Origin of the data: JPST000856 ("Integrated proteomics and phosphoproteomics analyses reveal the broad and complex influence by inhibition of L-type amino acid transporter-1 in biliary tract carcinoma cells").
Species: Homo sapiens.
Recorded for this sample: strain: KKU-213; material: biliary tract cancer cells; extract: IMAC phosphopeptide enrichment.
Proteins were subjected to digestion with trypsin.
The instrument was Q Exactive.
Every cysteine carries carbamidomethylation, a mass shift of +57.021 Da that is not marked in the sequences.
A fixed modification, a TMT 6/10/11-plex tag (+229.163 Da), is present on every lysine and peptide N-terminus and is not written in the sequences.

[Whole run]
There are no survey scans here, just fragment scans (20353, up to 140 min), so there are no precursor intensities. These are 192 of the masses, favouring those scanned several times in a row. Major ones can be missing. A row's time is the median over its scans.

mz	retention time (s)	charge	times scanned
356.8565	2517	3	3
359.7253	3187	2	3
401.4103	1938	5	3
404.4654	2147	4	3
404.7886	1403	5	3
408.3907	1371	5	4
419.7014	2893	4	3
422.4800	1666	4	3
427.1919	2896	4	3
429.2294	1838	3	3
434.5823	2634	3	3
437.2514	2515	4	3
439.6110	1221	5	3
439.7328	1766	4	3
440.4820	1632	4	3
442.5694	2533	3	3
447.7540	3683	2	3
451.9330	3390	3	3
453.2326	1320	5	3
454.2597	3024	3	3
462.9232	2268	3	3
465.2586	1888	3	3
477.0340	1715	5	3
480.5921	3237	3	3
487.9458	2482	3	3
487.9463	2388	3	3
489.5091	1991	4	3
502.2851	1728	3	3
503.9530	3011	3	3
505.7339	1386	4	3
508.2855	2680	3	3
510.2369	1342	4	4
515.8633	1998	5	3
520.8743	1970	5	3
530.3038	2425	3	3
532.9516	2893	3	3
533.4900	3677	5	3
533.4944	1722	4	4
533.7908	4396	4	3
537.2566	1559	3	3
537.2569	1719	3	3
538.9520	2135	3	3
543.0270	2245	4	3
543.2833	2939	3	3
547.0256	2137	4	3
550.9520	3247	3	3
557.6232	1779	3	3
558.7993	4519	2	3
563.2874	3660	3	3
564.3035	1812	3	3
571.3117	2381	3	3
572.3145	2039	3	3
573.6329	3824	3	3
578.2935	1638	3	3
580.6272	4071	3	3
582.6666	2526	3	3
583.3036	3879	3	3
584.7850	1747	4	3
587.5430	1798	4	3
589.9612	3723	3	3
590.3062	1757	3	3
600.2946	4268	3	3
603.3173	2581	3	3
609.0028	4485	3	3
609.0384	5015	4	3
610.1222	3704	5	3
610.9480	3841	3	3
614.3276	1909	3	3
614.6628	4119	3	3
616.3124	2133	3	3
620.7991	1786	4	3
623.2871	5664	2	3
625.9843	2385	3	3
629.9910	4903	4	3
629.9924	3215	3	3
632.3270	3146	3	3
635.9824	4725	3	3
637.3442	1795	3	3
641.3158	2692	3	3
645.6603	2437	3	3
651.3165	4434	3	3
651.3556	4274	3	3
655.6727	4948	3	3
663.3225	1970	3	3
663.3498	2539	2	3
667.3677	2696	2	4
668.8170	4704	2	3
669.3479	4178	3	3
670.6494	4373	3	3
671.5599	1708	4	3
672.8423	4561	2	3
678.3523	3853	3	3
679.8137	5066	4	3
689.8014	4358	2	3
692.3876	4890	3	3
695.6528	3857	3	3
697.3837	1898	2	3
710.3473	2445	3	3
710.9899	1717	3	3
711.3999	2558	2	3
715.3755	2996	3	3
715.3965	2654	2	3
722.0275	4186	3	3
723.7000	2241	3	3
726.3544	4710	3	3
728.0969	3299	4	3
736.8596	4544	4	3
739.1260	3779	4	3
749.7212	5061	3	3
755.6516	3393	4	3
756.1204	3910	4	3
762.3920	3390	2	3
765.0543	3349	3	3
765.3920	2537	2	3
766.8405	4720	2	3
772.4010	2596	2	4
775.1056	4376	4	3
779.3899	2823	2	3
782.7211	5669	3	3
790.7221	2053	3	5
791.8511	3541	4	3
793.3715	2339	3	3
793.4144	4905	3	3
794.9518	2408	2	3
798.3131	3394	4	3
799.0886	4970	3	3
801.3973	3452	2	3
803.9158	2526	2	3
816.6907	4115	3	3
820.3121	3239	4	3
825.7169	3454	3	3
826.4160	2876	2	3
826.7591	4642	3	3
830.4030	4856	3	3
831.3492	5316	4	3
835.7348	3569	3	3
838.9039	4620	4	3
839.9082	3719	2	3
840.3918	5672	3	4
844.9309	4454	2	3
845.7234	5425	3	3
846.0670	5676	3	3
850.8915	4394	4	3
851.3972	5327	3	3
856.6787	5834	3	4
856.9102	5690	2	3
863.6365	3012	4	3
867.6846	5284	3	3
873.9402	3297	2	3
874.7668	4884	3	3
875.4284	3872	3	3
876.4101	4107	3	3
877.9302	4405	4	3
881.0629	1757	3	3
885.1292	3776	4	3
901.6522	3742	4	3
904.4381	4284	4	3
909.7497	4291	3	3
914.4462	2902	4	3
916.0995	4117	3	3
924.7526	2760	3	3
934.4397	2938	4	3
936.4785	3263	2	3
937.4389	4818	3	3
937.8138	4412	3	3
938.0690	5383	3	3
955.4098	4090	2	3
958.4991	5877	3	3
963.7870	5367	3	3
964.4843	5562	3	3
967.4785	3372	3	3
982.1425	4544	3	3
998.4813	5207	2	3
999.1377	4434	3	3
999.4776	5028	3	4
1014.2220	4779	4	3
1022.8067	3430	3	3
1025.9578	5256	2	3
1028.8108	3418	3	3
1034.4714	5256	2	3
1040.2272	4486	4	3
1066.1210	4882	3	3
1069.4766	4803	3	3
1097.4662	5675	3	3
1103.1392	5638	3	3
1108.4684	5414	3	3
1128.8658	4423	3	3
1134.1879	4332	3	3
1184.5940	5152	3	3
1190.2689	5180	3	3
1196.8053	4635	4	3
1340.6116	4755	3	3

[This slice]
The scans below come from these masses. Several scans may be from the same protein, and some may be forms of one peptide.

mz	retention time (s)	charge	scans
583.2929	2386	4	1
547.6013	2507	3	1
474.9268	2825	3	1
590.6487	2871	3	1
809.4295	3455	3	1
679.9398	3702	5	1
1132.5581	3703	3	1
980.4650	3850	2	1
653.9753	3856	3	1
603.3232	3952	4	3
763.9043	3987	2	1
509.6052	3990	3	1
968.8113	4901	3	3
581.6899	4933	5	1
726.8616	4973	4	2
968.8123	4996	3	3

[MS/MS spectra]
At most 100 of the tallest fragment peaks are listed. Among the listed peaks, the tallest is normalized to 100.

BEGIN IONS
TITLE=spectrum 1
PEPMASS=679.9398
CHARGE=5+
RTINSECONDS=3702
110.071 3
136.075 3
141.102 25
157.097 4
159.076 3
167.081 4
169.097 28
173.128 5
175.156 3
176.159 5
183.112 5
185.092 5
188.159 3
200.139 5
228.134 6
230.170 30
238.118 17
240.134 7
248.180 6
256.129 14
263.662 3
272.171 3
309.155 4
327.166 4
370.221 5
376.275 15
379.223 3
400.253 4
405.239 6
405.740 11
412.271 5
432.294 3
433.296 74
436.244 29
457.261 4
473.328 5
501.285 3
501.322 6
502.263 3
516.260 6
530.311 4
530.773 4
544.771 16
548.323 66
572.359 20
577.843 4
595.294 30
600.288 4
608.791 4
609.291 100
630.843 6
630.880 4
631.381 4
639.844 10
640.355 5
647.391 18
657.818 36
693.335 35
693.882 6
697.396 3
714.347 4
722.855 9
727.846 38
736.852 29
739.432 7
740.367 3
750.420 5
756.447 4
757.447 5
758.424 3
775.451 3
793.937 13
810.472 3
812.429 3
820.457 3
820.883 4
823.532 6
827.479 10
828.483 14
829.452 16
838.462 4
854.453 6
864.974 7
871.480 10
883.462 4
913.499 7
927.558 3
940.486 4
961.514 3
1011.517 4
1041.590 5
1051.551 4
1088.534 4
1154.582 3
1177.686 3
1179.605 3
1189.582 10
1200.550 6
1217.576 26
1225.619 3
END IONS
Assigned peaks: y1 +K at 376.275; y2 +G at 433.296; y3 +D at 548.323; y4 +V at 647.391; y5 +Q at 775.451; y7 +GE at 961.514; b5 at 871.480; b5(2+) at 436.244; b6(2+) +C at 516.260; b7 +G at 1088.534; b7(2+) at 544.771; b8 +E at 1217.576; b8(2+) at 609.291; b9(2+) +P at 657.818; b10(2+) +A at 693.335; b11(2+) +S at 736.852; y3-18 at 530.311; y5-17 at 758.424; y5-18(2+) at 379.223; y11-98(2+) at 693.882; y12-98(2+) at 750.420; y13-98(2+) at 793.937; y14-98(2+) at 829.452; y15-98(2+) at 864.974; y16-98(2+) at 913.499; b4-17 at 739.432; b4-17(2+) at 370.221; b5-17 at 854.453; b8-17 at 1200.550; b8-18(2+) at 600.288; b11-18(2+) at 727.846; a8 at 1189.582; int(PA-28) at 141.102; int(SP-28) at 157.097; int(AS) at 159.076; int(SP-18) at 167.081; int(PA) at 169.097; int(SP) at 185.092; int(QV-28) at 200.139; int(QV) at 228.134; int(PAS-18) at 238.118; int(PAA) at 240.134; int(PAS) at 256.129; int(ASPA) at 327.166; whole tag at 230.170
Sequences that fit:
1. LREQDCGEPASPAASISRLS(ph)GEQVDGK, 0.50
2. LREQDCGEPASPAASIS(ph)RLSGEQVDGK, 0.45
The fragments leave the site open.
Source protein: Frizzled-6 (FZD6, O60353)

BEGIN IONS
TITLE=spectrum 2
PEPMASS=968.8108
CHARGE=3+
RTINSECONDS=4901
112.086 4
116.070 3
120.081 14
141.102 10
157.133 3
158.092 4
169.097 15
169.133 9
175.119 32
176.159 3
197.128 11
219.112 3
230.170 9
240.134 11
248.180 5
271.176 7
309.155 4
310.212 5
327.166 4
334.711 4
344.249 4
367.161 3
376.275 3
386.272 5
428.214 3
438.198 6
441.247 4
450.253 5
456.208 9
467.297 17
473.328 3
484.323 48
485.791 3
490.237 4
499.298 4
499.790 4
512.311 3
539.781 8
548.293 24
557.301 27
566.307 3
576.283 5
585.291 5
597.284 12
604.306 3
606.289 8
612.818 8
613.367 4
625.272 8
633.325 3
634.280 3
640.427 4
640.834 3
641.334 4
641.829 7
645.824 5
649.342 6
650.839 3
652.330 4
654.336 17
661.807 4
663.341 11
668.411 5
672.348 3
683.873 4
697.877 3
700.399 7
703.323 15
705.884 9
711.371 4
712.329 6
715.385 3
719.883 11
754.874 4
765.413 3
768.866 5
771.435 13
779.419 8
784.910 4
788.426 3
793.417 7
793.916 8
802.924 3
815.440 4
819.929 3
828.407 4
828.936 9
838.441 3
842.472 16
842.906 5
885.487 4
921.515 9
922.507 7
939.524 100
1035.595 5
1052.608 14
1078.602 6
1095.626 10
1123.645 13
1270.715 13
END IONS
Assigned peaks: y1 +R at 175.119; y4 +PVI at 484.323; y5 +E at 613.367; y6 +S at 700.399; y7 +A at 771.435; y8 +A at 842.472; y9 +P at 939.524; y10 +L at 1052.608; y11 +A at 1123.645; y12 +F at 1270.715; b1 +R at 386.272; b9(2+) at 606.289; y1-17 at 158.092; y2-17 at 271.176; y4-17 at 467.297; y9-18 at 921.515; y9-17 at 922.507; b4-98 at 668.411; b4-98(2+) at 334.711; b7-98(2+) at 450.253; b7-18(2+) at 490.237; b8-98(2+) at 499.790; b9-98(2+) at 557.301; b9-18(2+) at 597.284; b10-18(2+) at 661.807; b11-98(2+) at 712.329; b12-98(2+) at 768.866; int(PA-28) at 141.102; int(PA) at 169.097; int(PV-28) at 169.133; int(PV) at 197.128; int(FA) at 219.112; int(PAA) at 240.134; int(PVI) at 310.212; int(PAAS) at 327.166; int(PAASE) at 456.208; immonium R-17 at 112.086; immonium F at 120.081; whole tag at 230.170
Sequences that fit:
1. RRGS(ph)SGSVDET(ph)LFALPAASEPVIR, 0.40
2. RRGS(ph)SGS(ph)VDETLFALPAASEPVIR, 0.30
3. RRGS(ph)S(ph)GSVDETLFALPAASEPVIR, 0.20
The fragments leave the site open.
Source protein: Reticulon-4 (RTN4, Q9NQC3)

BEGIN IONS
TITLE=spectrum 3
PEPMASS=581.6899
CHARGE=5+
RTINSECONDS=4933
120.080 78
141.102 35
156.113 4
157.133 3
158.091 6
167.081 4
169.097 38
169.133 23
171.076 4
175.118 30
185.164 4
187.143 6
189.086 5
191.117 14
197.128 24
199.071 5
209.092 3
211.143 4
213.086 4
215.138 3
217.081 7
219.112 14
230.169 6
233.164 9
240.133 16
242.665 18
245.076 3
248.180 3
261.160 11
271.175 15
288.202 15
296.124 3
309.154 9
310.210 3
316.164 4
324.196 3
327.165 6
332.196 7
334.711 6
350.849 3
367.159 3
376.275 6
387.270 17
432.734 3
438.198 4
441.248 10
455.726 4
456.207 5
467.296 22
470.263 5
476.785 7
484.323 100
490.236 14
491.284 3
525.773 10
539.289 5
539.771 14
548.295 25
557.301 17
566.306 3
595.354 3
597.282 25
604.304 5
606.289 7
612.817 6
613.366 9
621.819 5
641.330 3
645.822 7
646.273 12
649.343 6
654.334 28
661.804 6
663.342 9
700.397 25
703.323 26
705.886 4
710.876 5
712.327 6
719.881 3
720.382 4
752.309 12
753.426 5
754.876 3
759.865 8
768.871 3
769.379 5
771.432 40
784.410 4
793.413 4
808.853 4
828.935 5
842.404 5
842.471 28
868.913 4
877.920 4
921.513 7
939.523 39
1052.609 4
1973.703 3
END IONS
Assigned peaks: y1 +R at 175.118; y2 +I at 288.202; y3 +V at 387.270; y4 +P at 484.323; y4(2+) at 242.665; y5 +E at 613.366; y6 +S at 700.397; y7 +A at 771.432; y8 +A at 842.471; y9 +P at 939.523; y9(2+) at 470.263; y10 +L at 1052.609; b6(2+) at 455.726; b9(2+) +S(ph)VD at 646.273; y1-17 at 158.091; y2-17 at 271.175; y4-17 at 467.296; y5-18 at 595.354; y7-18 at 753.426; y9-18 at 921.513; b4-98(2+) at 334.711; b7-98(2+) at 490.236; b8-98(2+) at 539.771; b9-98(2+) at 597.282; b10-98(2+) at 661.804; b11-98(2+) at 712.327; b11-18(2+) at 752.309; b12-98(2+) at 768.871; b12-18(2+) at 808.853; b13-98(2+) at 842.404; b14-98(2+) at 877.920; int(PA-28) at 141.102; int(PA) at 169.097; int(PV-28) at 169.133; int(TL-28) at 187.143; int(SE-28) at 189.086; int(FA-28) at 191.117; int(PV) at 197.128; int(SE-18) at 199.071; int(LP) at 211.143; int(TL) at 215.138; int(SE) at 217.081; int(FA) at 219.112; int(LF-28) at 233.164; int(PAA) at 240.133; int(DE) at 245.076; int(LF) at 261.160; int(PVI) at 310.210; int(PAAS) at 327.165; int(LFA) at 332.196; int(PAASE) at 456.207; immonium F at 120.080; whole tag at 230.169; b12-98(2+) M+1 at 769.379
Sequences that fit:
1. RRGS(ph)SGS(ph)VDETLFALPAASEPVIR, 0.85
2. RRGS(ph)S(ph)GSVDETLFALPAASEPVIR, 0.05
3. RRGSS(ph)GS(ph)VDETLFALPAASEPVIR, 0.05
The fragments leave the site open.
Source protein: Reticulon-4 (RTN4, Q9NQC3)

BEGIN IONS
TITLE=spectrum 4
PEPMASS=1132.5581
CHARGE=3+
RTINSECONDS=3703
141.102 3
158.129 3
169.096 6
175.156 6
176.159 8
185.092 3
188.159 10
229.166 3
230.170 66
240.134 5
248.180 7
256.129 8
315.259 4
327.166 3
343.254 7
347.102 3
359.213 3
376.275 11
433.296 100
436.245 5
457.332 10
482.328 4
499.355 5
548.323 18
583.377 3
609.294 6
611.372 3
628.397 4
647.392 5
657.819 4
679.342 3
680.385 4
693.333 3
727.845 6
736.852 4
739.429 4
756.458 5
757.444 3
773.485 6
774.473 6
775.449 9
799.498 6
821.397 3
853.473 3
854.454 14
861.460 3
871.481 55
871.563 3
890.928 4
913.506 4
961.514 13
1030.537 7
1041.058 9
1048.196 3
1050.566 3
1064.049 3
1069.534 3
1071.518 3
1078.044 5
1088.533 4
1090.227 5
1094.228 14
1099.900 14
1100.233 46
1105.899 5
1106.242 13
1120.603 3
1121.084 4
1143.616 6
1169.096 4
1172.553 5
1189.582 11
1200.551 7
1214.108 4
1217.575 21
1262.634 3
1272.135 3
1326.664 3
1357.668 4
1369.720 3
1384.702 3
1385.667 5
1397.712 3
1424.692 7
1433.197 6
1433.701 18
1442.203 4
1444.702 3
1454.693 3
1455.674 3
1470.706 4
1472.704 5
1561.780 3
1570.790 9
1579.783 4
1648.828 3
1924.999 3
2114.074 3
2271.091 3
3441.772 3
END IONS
Assigned peaks: y1 +K at 376.275; y2 +G at 433.296; y3 +D at 548.323; y4 +V at 647.392; y5 +Q at 775.449; y7 +GE at 961.514; b1 +L at 343.254; b2 +R at 499.355; b3 +E at 628.397; b4 +Q at 756.458; b5 +D at 871.481; b5(2+) at 436.245; b7 +CG at 1088.533; b8 +E at 1217.575; b8(2+) at 609.294; b9(2+) +P at 657.819; b10 +A at 1385.667; b10(2+) at 693.333; b11 +S at 1472.704; b11(2+) at 736.852; b18(2+) at 1078.044; y5-18 at 757.444; y8-98 at 1030.537; y9-98 at 1143.616; y16-98(2+) at 913.506; y19-98(2+) at 1041.058; y22-98(2+) at 1214.108; b2-17 at 482.328; b3-17 at 611.372; b4-17 at 739.429; b5-18 at 853.473; b5-17 at 854.454; b7-17 at 1071.518; b8-17 at 1200.551; b11-18 at 1454.693; b11-17 at 1455.674; b11-18(2+) at 727.845; b15-18(2+) at 890.928; b18-17(2+) at 1069.534; b20-98(2+) at 1169.096; b25-98(2+) at 1433.197; a1 at 315.259; a8 at 1189.582; a10 at 1357.668; a11 at 1444.702; prec-98(3+) at 1099.900; int(PA-28) at 141.102; int(PA) at 169.096; int(SP) at 185.092; int(PAA) at 240.134; int(PAS) at 256.129; int(ASPA) at 327.166; int(CGE) at 347.102; whole tag at 230.170; prec-98(3+) M+1 at 1100.233; b25-98(2+) M+1 at 1433.701
Sequences that fit:
1. LREQDCGEPASPAASISRLS(ph)GEQVDGK, 0.90
2. LREQDCGEPASPAAS(ph)ISRLSGEQVDGK, 0.05
The fragments leave the site open.
Source protein: Frizzled-6 (FZD6, O60353)

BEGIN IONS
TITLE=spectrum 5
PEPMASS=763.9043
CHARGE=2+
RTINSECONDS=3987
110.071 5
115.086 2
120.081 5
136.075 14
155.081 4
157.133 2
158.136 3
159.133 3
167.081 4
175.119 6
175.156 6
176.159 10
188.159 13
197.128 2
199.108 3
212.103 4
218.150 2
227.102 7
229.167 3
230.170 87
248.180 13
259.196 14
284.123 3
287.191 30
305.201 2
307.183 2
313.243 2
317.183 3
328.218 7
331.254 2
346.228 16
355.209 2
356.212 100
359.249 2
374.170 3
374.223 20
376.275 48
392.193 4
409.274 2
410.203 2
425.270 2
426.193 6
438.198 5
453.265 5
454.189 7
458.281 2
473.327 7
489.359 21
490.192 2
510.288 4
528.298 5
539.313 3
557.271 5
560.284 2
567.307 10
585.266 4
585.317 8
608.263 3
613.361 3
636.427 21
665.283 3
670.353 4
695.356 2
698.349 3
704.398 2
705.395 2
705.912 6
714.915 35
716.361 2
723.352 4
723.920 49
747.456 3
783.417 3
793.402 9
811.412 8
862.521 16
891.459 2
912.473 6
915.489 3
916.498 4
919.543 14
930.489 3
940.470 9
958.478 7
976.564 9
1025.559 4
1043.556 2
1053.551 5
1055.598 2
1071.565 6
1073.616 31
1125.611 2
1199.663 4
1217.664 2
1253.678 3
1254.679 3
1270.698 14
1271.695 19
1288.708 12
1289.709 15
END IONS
Assigned peaks: y1 +K at 376.275; y2 +L at 489.359; y3 +F at 636.427; y5 +PE at 862.521; y6 +G at 919.543; y7 +G at 976.564; y8 +P at 1073.616; b1 +G at 287.191; b2 +S(ph) at 454.189; b4 +PG at 608.263; b5 +G at 665.283; y1-17 at 359.249; y4-18 at 747.456; y8-18 at 1055.598; b2-98 at 356.212; b3-98 at 453.265; b4-98 at 510.288; b5-98 at 567.307; b7-98 at 793.402; b8-98 at 940.470; b9-98 at 1053.551; a1 at 259.196; a2 at 426.193; prec-98(2+) at 714.915; int(PG) at 155.081; int(PE-28) at 199.108; int(PGG) at 212.103; int(PE) at 227.102; int(GPE) at 284.123; int(PEF) at 374.170; int(PGGPE) at 438.198; int(PGGPEF) at 585.266; immonium F at 120.081; whole tag at 230.170
Sequences that fit:
1. GS(ph)PGGPEFLK, 0.99
Source protein: FLYWCH-type zinc finger-containing protein 1 (FLYWCH1, Q4VC44)

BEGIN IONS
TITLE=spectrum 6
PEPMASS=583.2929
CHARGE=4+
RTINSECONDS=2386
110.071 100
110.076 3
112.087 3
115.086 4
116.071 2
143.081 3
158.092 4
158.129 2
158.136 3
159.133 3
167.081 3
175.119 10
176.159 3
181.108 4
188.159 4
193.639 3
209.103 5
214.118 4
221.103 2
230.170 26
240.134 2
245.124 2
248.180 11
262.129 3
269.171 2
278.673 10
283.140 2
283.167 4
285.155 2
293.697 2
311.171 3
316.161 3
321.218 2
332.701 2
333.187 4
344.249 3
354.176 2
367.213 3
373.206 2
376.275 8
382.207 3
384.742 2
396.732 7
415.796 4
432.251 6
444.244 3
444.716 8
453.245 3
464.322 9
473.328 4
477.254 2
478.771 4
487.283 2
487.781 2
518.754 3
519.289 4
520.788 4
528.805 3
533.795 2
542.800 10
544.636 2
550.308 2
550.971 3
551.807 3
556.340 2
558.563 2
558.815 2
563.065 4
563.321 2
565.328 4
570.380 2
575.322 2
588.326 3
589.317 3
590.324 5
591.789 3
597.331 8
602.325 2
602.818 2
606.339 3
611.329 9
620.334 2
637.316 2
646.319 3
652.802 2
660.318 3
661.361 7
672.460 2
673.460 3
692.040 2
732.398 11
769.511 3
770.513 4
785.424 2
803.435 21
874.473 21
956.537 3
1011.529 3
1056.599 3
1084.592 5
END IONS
Assigned peaks: y1 +R at 175.119; y3 +AS at 333.187; y4 +V at 432.251; y5 +S at 519.289; y6 +A at 590.324; y7 +A at 661.361; y8 +A at 732.398; y9 +A at 803.435; y10 +A at 874.473; y11 +H at 1011.529; b1(2+) +R at 193.639; b8(2+) at 591.789; b9(2+) +H at 660.318; y1-17 at 158.092; y2-17 at 245.124; y3-17 at 316.161; y9-18 at 785.424; b3-98 at 556.340; b3-98(2+) at 278.673; b7-98 at 956.537; b7-98(2+) at 478.771; b7-18(2+) at 518.754; b8-98 at 1084.592; b8-98(2+) at 542.800; b9-98(2+) at 611.329; int(AA-28) at 115.086; int(AA) at 143.081; int(HA-28) at 181.108; int(HA) at 209.103; int(AAA) at 214.118; int(AAAA) at 285.155; immonium H at 110.071; immonium R-17 at 112.087; whole tag at 230.170
Sequences that fit:
1. RTS(ph)LGTEQHHAAAAASVASR, 0.60
2. RT(ph)SLGTEQHHAAAAASVASR, 0.35
The fragments leave the site open.
Source protein: Prostaglandin E2 receptor EP4 subtype (PTGER4, P35408)

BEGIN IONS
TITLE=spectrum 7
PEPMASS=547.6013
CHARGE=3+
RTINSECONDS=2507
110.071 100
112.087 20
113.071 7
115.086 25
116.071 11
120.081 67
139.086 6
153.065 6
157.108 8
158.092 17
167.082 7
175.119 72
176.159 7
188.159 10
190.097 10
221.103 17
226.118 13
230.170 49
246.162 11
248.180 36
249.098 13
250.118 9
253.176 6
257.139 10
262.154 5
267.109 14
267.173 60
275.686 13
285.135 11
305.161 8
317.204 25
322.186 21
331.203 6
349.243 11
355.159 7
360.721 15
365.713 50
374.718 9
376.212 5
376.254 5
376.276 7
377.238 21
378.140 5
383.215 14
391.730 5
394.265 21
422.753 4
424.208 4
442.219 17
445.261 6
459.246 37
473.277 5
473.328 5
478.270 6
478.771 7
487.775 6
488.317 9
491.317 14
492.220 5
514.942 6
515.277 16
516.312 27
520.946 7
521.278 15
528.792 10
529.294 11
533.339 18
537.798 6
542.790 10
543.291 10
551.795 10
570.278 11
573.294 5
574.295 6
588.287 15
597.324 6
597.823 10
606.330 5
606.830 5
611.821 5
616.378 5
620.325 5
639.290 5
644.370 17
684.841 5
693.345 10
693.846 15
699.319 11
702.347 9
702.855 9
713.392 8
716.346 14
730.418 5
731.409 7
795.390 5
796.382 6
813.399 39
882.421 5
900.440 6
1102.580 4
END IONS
Assigned peaks: none made
Sequences that fit: unidentified

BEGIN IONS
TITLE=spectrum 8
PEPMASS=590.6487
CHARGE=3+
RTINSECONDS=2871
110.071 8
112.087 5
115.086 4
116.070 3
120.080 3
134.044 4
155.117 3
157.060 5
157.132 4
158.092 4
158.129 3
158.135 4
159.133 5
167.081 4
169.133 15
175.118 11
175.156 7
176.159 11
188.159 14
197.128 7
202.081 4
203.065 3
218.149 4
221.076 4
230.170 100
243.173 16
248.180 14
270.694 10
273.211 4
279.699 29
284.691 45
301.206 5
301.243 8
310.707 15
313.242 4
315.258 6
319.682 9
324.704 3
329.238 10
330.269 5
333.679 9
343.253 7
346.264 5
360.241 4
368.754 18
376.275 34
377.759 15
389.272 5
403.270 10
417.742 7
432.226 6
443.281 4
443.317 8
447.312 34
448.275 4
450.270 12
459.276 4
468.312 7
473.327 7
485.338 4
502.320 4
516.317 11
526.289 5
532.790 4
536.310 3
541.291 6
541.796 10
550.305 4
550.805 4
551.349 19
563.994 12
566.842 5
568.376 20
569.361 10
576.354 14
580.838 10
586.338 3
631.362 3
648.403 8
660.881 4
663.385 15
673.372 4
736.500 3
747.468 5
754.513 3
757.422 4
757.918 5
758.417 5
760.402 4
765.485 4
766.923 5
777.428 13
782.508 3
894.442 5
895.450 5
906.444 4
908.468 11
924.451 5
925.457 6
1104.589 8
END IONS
Assigned peaks: y1 +K at 376.275; y2 +A at 447.312; y3 +E at 576.354; y4 +S at 663.385; y5 +N at 777.428; y6 +M at 908.468; y8 +PV at 1104.589; b1 +V at 329.238; b2 +R at 485.338; b2(2+) at 243.173; b3(2+) +T(ph) at 333.679; y5-17 at 760.402; b2-17 at 468.312; b3-98 at 568.376; b3-98(2+) at 284.691; b6-98(2+) at 448.275; a1 at 301.243; immonium R-17 at 112.087; whole tag at 230.170
Sequences that fit:
1. VRT(ph)PVMNSEAK, 0.99
Source protein: WD repeat-containing protein 43 (WDR43, Q15061)

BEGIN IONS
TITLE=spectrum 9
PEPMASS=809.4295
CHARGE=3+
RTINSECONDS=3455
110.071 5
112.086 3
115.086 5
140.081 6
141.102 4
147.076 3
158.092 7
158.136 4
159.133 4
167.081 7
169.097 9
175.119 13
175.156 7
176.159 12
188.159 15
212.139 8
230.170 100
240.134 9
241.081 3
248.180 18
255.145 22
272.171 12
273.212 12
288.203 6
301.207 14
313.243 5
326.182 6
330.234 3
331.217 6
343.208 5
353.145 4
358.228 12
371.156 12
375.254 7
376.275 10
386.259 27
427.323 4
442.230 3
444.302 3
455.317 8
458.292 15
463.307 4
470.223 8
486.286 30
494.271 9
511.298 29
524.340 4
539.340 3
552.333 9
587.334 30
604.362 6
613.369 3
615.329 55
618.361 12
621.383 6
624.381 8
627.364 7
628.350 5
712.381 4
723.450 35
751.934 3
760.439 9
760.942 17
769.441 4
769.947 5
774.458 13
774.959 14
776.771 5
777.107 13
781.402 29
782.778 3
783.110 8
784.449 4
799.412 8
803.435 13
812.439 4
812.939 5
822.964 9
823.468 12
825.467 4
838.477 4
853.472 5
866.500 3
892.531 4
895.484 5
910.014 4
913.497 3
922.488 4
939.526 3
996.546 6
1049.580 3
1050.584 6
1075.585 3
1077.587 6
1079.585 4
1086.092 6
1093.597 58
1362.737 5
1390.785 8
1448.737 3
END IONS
Assigned peaks: y1 +R at 175.119; y2 +P at 272.171; y3 +A at 343.208; y5 +PA at 511.298; y6 +I at 624.381; y7 +V at 723.450; y8 +D at 838.477; y9 +T at 939.526; y10 +G at 996.546; y11 +P at 1093.597; y13(2+) +PK at 774.458; b1 +A at 301.207; b2 +G at 358.228; b3 +Q at 486.286; b4 +E at 615.329; b5 +P at 712.381; y1-17 at 158.092; y2-17 at 255.145; y3-17 at 326.182; y5-17 at 494.271; y11-18 at 1075.585; b6-98 at 781.402; b8-98(2+) at 618.361; a1 at 273.212; a2 at 330.234; a3 at 458.292; a4 at 587.334; prec-98(3+) at 776.771; prec-18(3+) at 803.435; int(PA-28) at 141.102; int(PA) at 169.097; int(PAA) at 240.134; int(PGTD) at 371.156; int(PK-28) at 427.323; int(PK) at 455.317; int(PGTDV) at 470.223; int(PKPGTD) at 825.467; immonium R-17 at 112.086; whole tag at 230.170; y13(2+) M+1 at 774.959; prec-98(3+) M+1 at 777.107
Sequences that fit:
1. AGQEPS(ph)PKPGTDVIPAAPR, 0.99
Source protein: FLYWCH-type zinc finger-containing protein 1 (FLYWCH1, Q4VC44)

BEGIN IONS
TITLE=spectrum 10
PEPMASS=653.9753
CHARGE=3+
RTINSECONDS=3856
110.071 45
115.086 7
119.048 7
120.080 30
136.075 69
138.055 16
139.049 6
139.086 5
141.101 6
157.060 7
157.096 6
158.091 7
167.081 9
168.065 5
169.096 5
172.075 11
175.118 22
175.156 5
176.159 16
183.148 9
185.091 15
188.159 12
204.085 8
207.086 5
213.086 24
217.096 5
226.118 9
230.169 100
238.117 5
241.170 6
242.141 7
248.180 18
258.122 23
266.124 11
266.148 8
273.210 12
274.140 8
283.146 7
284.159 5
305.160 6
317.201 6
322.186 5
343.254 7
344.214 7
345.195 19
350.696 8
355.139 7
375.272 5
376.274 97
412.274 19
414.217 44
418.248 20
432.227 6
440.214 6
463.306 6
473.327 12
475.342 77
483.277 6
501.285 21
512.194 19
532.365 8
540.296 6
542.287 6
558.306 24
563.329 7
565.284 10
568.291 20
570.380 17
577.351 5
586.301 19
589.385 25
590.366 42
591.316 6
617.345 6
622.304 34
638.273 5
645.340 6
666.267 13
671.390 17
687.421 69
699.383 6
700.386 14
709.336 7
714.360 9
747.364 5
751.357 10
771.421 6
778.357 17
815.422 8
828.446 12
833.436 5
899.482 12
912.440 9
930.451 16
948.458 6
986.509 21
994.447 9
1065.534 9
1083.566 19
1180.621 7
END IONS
Assigned peaks: y1 +K at 376.274; y2 +V at 475.342; y3 +D at 590.366; y4 +P at 687.421; y4(2+) at 344.214; y5 +Y(ph) at 930.451; b1 +S at 317.201; b2 +T at 418.248; b3 +M(ox) at 565.284; b4 +G at 622.304; b5 +S at 709.336; y5-18 at 912.440; b3-64 at 501.285; b4-64 at 558.306; b5-64 at 645.340; b6-18 at 778.357; immonium F at 120.080; immonium Y at 136.075; whole tag at 230.169
Sequences that fit:
1. STM(ox)GSSFSY(ph)PDVK, 0.40
2. STM(ox)GSS(ph)FSYPDVK, 0.40
3. STM(ox)GSSFS(ph)YPDVK, 0.15
The fragments leave the site open.
Source protein: Keratinocyte differentiation factor 1 (KDF1, Q8NAX2) (or a close relative)

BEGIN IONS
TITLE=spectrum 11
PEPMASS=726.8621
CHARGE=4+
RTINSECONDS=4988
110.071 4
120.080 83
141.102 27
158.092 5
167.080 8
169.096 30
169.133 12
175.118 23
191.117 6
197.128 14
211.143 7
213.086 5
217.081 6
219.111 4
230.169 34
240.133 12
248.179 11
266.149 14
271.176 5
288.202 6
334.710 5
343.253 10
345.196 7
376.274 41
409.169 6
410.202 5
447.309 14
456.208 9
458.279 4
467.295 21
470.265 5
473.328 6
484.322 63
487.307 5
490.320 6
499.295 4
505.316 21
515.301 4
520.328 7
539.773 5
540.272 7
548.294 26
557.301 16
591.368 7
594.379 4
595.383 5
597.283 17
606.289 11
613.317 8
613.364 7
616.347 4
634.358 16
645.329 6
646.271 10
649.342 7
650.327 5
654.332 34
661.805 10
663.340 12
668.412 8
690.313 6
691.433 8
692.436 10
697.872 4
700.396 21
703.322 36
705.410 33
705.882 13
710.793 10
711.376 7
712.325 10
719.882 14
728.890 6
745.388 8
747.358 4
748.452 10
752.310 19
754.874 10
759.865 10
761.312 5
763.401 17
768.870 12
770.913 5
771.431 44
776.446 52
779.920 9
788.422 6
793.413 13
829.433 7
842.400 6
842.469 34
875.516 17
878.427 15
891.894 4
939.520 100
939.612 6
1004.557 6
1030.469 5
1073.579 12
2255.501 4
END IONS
The same neutral mass as scan 3, at another charge. Shared peaks include scan 3's y2, y4, y5, y6, y7, y8, y9 and y9(2+).
Assigned peaks: y1 +R at 175.118; y2 +I at 288.202; y4 +PV at 484.322; y5 +E at 613.364; y6 +S at 700.396; y7 +A at 771.431; y8 +A at 842.469; y9 +P at 939.520; y9(2+) at 470.265; b9(2+) at 646.271; b10(2+) +E at 710.793; b11(2+) +T at 761.312; y1-17 at 158.092; y2-17 at 271.176; y4-17 at 467.295; b4-98 at 668.412; b4-98(2+) at 334.710; b8-98(2+) at 539.773; b9-98(2+) at 597.283; b10-98(2+) at 661.805; b11-98(2+) at 712.325; b11-18(2+) at 752.310; b12-98(2+) at 768.870; b13-98(2+) at 842.400; int(PAA) at 240.133; int(PAASE) at 456.208; immonium F at 120.080; whole tag at 230.169; b8-98(2+) M+1 at 540.272
Sequences that fit:
1. RRGS(ph)SGS(ph)VDETLFALPAASEPVIR, 0.55
2. RRGS(ph)S(ph)GSVDETLFALPAASEPVIR, 0.40
The fragments leave the site open.
Source protein: Reticulon-4 (RTN4, Q9NQC3)

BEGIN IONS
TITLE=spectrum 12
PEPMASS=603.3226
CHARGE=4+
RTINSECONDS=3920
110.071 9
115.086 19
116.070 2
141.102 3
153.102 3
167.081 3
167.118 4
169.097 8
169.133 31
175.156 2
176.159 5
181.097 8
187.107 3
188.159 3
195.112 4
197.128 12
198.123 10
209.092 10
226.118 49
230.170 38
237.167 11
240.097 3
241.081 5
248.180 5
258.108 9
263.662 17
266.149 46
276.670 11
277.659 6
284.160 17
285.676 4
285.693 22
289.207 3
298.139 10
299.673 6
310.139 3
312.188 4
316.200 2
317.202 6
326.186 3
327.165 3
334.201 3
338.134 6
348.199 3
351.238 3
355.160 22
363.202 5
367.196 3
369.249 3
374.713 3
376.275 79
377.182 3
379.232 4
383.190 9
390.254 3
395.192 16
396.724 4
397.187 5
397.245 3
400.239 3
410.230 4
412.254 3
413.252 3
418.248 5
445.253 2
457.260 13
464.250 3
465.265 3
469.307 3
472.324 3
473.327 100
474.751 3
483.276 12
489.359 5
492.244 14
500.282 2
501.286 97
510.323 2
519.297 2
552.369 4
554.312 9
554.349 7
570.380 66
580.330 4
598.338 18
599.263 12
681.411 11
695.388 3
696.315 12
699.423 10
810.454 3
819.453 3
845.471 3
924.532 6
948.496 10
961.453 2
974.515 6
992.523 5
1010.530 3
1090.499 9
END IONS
Assigned peaks: y1 +K at 376.275; y2 +P at 473.327; y2(2+) at 237.167; y3 +P at 570.380; y3(2+) at 285.693; y4 +E at 699.423; y6 +PQ at 924.532; b1 +S at 317.202; b2 +T at 418.248; b3 +T(ph) at 599.263; b4 +P at 696.315; b7 +PPA at 961.453; b8 +E at 1090.499; y3-18 at 552.369; y4-18 at 681.411; y5-17 at 810.454; y8-17(2+) at 554.312; b2-18 at 400.239; b3-98 at 501.286; b4-98 at 598.338; b5-98 at 695.388; b8-98 at 992.523; a1 at 289.207; a2 at 390.254; int(PA-28) at 141.102; int(PP-28) at 167.118; int(PA) at 169.097; int(PV-28) at 169.133; int(VS) at 187.107; int(PP) at 195.112; int(PV) at 197.128; int(PQ-28) at 198.123; int(PQ) at 226.118; int(QE-18) at 240.097; int(QE) at 258.108; int(PPA) at 266.149; int(PVS) at 284.160; int(PAE) at 298.139; int(PQE) at 355.160; int(PPPA) at 363.202; int(PPAE) at 395.192; int(PVSL) at 397.245; int(PPPAE) at 492.244; whole tag at 230.170
Sequences that fit:
1. STT(ph)PPPAEPVSLPQEPPK, 0.95
Source protein: Ras GTPase-activating protein-binding protein 2 (G3BP2, Q9UN86)

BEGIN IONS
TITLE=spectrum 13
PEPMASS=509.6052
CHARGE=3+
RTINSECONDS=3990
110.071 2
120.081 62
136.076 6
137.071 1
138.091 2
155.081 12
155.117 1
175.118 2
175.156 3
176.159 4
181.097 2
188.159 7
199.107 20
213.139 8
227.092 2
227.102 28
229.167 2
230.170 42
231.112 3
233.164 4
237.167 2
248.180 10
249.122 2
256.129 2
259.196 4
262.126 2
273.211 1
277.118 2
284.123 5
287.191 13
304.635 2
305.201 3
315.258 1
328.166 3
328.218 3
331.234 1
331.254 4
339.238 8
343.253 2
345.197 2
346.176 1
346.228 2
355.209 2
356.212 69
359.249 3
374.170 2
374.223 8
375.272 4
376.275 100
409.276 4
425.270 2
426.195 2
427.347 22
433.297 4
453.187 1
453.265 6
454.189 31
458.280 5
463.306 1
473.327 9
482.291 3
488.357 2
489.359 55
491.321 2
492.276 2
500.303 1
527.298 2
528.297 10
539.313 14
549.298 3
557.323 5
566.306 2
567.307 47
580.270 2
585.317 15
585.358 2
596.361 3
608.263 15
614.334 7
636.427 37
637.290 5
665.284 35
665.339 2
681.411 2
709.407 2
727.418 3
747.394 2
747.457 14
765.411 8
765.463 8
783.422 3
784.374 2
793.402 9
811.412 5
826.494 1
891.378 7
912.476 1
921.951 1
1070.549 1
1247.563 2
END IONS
Same neutral mass as scan 5, in a different charge state and at about the same time. Shared peaks include scan 5's b1, b2, b4, b5, y1, y2 and y3.
Assigned peaks: y1 +K at 376.275; y2 +L at 489.359; y3 +F at 636.427; y4 +E at 765.463; b1 +G at 287.191; b2 +S(ph) at 454.189; b4 +PG at 608.263; b5 +G at 665.284; b7 +PE at 891.378; y1-17 at 359.249; y4-18 at 747.457; b2-98 at 356.212; b3-98 at 453.265; b5-98 at 567.307; b7-98 at 793.402; a1 at 259.196; a2 at 426.195; a4 at 580.270; a5 at 637.290; int(PG) at 155.081; int(PE-28) at 199.107; int(PE) at 227.102; int(EF-28) at 249.122; int(EF) at 277.118; int(GPE) at 284.123; int(PEF) at 374.170; immonium F at 120.081; whole tag at 230.170
Sequences that fit:
1. GS(ph)PGGPEFLK, 0.99
Source protein: FLYWCH-type zinc finger-containing protein 1 (FLYWCH1, Q4VC44)

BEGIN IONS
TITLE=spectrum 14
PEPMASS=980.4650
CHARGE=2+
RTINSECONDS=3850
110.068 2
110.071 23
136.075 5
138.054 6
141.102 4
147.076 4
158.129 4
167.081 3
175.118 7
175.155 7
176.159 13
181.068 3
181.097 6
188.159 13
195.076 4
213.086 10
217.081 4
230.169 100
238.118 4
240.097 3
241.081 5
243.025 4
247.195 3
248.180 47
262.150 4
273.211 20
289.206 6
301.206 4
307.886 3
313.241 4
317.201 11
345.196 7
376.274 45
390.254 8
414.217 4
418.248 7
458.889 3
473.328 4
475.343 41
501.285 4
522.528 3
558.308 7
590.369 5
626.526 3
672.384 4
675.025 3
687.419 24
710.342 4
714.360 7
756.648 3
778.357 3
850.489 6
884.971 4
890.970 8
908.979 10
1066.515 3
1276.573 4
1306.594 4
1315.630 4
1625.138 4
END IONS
Assigned peaks: y1 +K at 376.274; y2 +V at 475.343; y3 +D at 590.369; y4 +P at 687.419; y5 +Y at 850.489; b1 +S at 317.201; b2 +T at 418.248; b3-64 at 501.285; b4-64 at 558.308; b6-98 at 778.357; a1 at 289.206; a2 at 390.254; immonium Y at 136.075; whole tag at 230.169
Sequences that fit:
1. STM(ox)GS(ph)SFSYPDVK, 0.50
2. STM(ox)GSS(ph)FSYPDVK, 0.30
3. STM(ox)GSSFS(ph)YPDVK, 0.15
The fragments leave the site open.
Source protein: Keratinocyte differentiation factor 1 (KDF1, Q8NAX2) (or a close relative)

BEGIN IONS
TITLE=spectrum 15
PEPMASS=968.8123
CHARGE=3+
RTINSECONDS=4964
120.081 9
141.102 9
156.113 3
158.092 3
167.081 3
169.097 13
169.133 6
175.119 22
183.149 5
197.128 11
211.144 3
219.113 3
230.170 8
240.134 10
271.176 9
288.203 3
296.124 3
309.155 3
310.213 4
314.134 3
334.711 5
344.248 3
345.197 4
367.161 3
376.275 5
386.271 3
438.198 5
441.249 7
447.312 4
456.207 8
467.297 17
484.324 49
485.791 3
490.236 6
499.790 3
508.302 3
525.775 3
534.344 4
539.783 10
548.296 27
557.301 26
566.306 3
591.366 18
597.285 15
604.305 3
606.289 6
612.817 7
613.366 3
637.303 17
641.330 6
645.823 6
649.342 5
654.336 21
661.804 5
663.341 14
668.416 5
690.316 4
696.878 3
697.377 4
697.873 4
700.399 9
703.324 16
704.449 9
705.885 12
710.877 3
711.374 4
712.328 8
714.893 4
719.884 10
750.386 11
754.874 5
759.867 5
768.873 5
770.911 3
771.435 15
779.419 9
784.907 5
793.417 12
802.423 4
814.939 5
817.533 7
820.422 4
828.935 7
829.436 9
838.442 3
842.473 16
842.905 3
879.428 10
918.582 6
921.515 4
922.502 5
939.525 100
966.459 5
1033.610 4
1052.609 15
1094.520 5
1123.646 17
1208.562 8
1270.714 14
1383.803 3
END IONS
Same neutral mass as scan 3, at another charge. Shared peaks include that scan's y2, y4, y5, y6, y7, y8, y9 and y10.
Assigned peaks: y1 +R at 175.119; y2 +I at 288.203; y4 +PV at 484.324; y5 +E at 613.366; y6 +S at 700.399; y7 +A at 771.435; y8 +A at 842.473; y9 +P at 939.525; y10 +L at 1052.609; y11 +A at 1123.646; y12 +F at 1270.714; y13 +L at 1383.803; b1 +R at 386.271; y1-17 at 158.092; y2-17 at 271.176; y4-17 at 467.297; y9-18 at 921.515; y9-17 at 922.502; b4-98 at 668.416; b4-98(2+) at 334.711; b7-98(2+) at 490.236; b9-98(2+) at 597.285; b10-98(2+) at 661.804; b11-98(2+) at 712.328; b12-98(2+) at 768.873; int(PA-28) at 141.102; int(PA) at 169.097; int(PV-28) at 169.133; int(LP-28) at 183.149; int(PV) at 197.128; int(LP) at 211.144; int(FA) at 219.113; int(PAA) at 240.134; int(SEP-18) at 296.124; int(PVI) at 310.213; int(SEP) at 314.134; int(PAASE) at 456.207; immonium F at 120.081; whole tag at 230.170
Sequences that fit:
1. RRGS(ph)SGS(ph)VDETLFALPAASEPVIR, 0.55
2. RRGS(ph)S(ph)GSVDETLFALPAASEPVIR, 0.25
3. RRGS(ph)SGSVDET(ph)LFALPAASEPVIR, 0.15
The fragments leave the site open.
Source protein: Reticulon-4 (RTN4, Q9NQC3)

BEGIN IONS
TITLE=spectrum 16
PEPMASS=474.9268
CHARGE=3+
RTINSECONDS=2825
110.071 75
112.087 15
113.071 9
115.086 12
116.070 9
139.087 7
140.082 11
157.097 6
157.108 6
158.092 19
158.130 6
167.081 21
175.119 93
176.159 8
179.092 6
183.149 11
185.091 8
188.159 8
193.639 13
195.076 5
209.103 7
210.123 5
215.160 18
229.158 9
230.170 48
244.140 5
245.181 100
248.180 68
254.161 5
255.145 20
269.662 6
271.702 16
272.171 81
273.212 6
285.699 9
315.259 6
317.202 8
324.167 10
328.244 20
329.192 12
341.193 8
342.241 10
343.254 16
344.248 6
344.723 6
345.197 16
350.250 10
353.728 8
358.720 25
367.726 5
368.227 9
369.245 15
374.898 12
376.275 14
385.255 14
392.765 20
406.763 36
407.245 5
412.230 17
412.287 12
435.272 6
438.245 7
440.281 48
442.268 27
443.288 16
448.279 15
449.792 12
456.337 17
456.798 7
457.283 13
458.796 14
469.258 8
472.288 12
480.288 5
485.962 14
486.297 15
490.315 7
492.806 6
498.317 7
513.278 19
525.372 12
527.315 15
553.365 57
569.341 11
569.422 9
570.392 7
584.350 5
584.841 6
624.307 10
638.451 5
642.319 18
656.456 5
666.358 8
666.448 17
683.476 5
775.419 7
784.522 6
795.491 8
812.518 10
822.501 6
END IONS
Assigned peaks: y1 +R at 175.119; y2 +P at 272.171; b1(2+) +R at 193.639; b2(2+) +A at 229.158; b3 +L at 570.392; b3(2+) at 285.699; b4 +L at 683.476; b4(2+) at 342.241; b5 +E at 812.518; b5(2+) at 406.763; b6(2+) +T at 457.283; b7(2+) +A at 492.806; y1-18 at 157.108; y1-17 at 158.092; y2-18 at 254.161; y2-17 at 255.145; y3-98 at 341.193; y4-98 at 412.230; y5-98 at 513.278; y6-98 at 642.319; b2-17 at 440.281; b3-17 at 553.365; b4-17 at 666.448; b5-17 at 795.491; b6-18(2+) at 448.279; b8-98(2+) at 527.315; a5 at 784.522; prec-98(3+) at 442.268; immonium R-17 at 112.087; whole tag at 230.170
Sequences that fit:
1. RALLETAS(ph)PR, 0.99
Source protein: Centromere protein T (CENPT, Q96BT3)

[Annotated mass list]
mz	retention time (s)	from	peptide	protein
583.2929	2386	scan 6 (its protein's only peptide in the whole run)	RTS(ph)LGTEQHHAAAAASVASR (site uncertain)	PTGER4 (rests on one peptide)
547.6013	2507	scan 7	unlabelled	-
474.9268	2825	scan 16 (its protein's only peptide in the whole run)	RALLETAS(ph)PR	CENPT (rests on one peptide)
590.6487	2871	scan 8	VRT(ph)PVMNSEAK	WDR43
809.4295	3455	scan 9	AGQEPS(ph)PKPGTDVIPAAPR	FLYWCH1
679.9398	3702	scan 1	LREQDCGEPASPAASISRLS(ph)GEQVDGK (site uncertain)	FZD6
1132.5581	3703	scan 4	LREQDCGEPASPAASISRLS(ph)GEQVDGK (site uncertain)	FZD6
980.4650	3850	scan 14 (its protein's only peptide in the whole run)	STM(ox)GS(ph)SFSYPDVK (site uncertain)	KDF1 (or a close relative) (rests on one peptide)
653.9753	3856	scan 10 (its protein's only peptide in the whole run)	STM(ox)GSSFSY(ph)PDVK (site uncertain)	KDF1 (or a close relative) (rests on one peptide)
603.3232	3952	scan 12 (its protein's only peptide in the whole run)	STT(ph)PPPAEPVSLPQEPPK	G3BP2 (rests on one peptide)
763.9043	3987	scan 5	GS(ph)PGGPEFLK	FLYWCH1
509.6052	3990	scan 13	GS(ph)PGGPEFLK	FLYWCH1
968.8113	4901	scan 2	RRGS(ph)SGSVDET(ph)LFALPAASEPVIR (site uncertain)	RTN4
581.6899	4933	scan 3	RRGS(ph)SGS(ph)VDETLFALPAASEPVIR (site uncertain)	RTN4
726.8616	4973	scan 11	RRGS(ph)SGS(ph)VDETLFALPAASEPVIR (site uncertain)	RTN4
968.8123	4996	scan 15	RRGS(ph)SGS(ph)VDETLFALPAASEPVIR (site uncertain)	RTN4

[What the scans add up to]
- Scans 5, 9 and 13: 2 peptides of FLYWCH-type zinc finger-containing protein 1 (FLYWCH1, Q4VC44). These scans cover residues 16-34 and 502-511 of its 716 residues.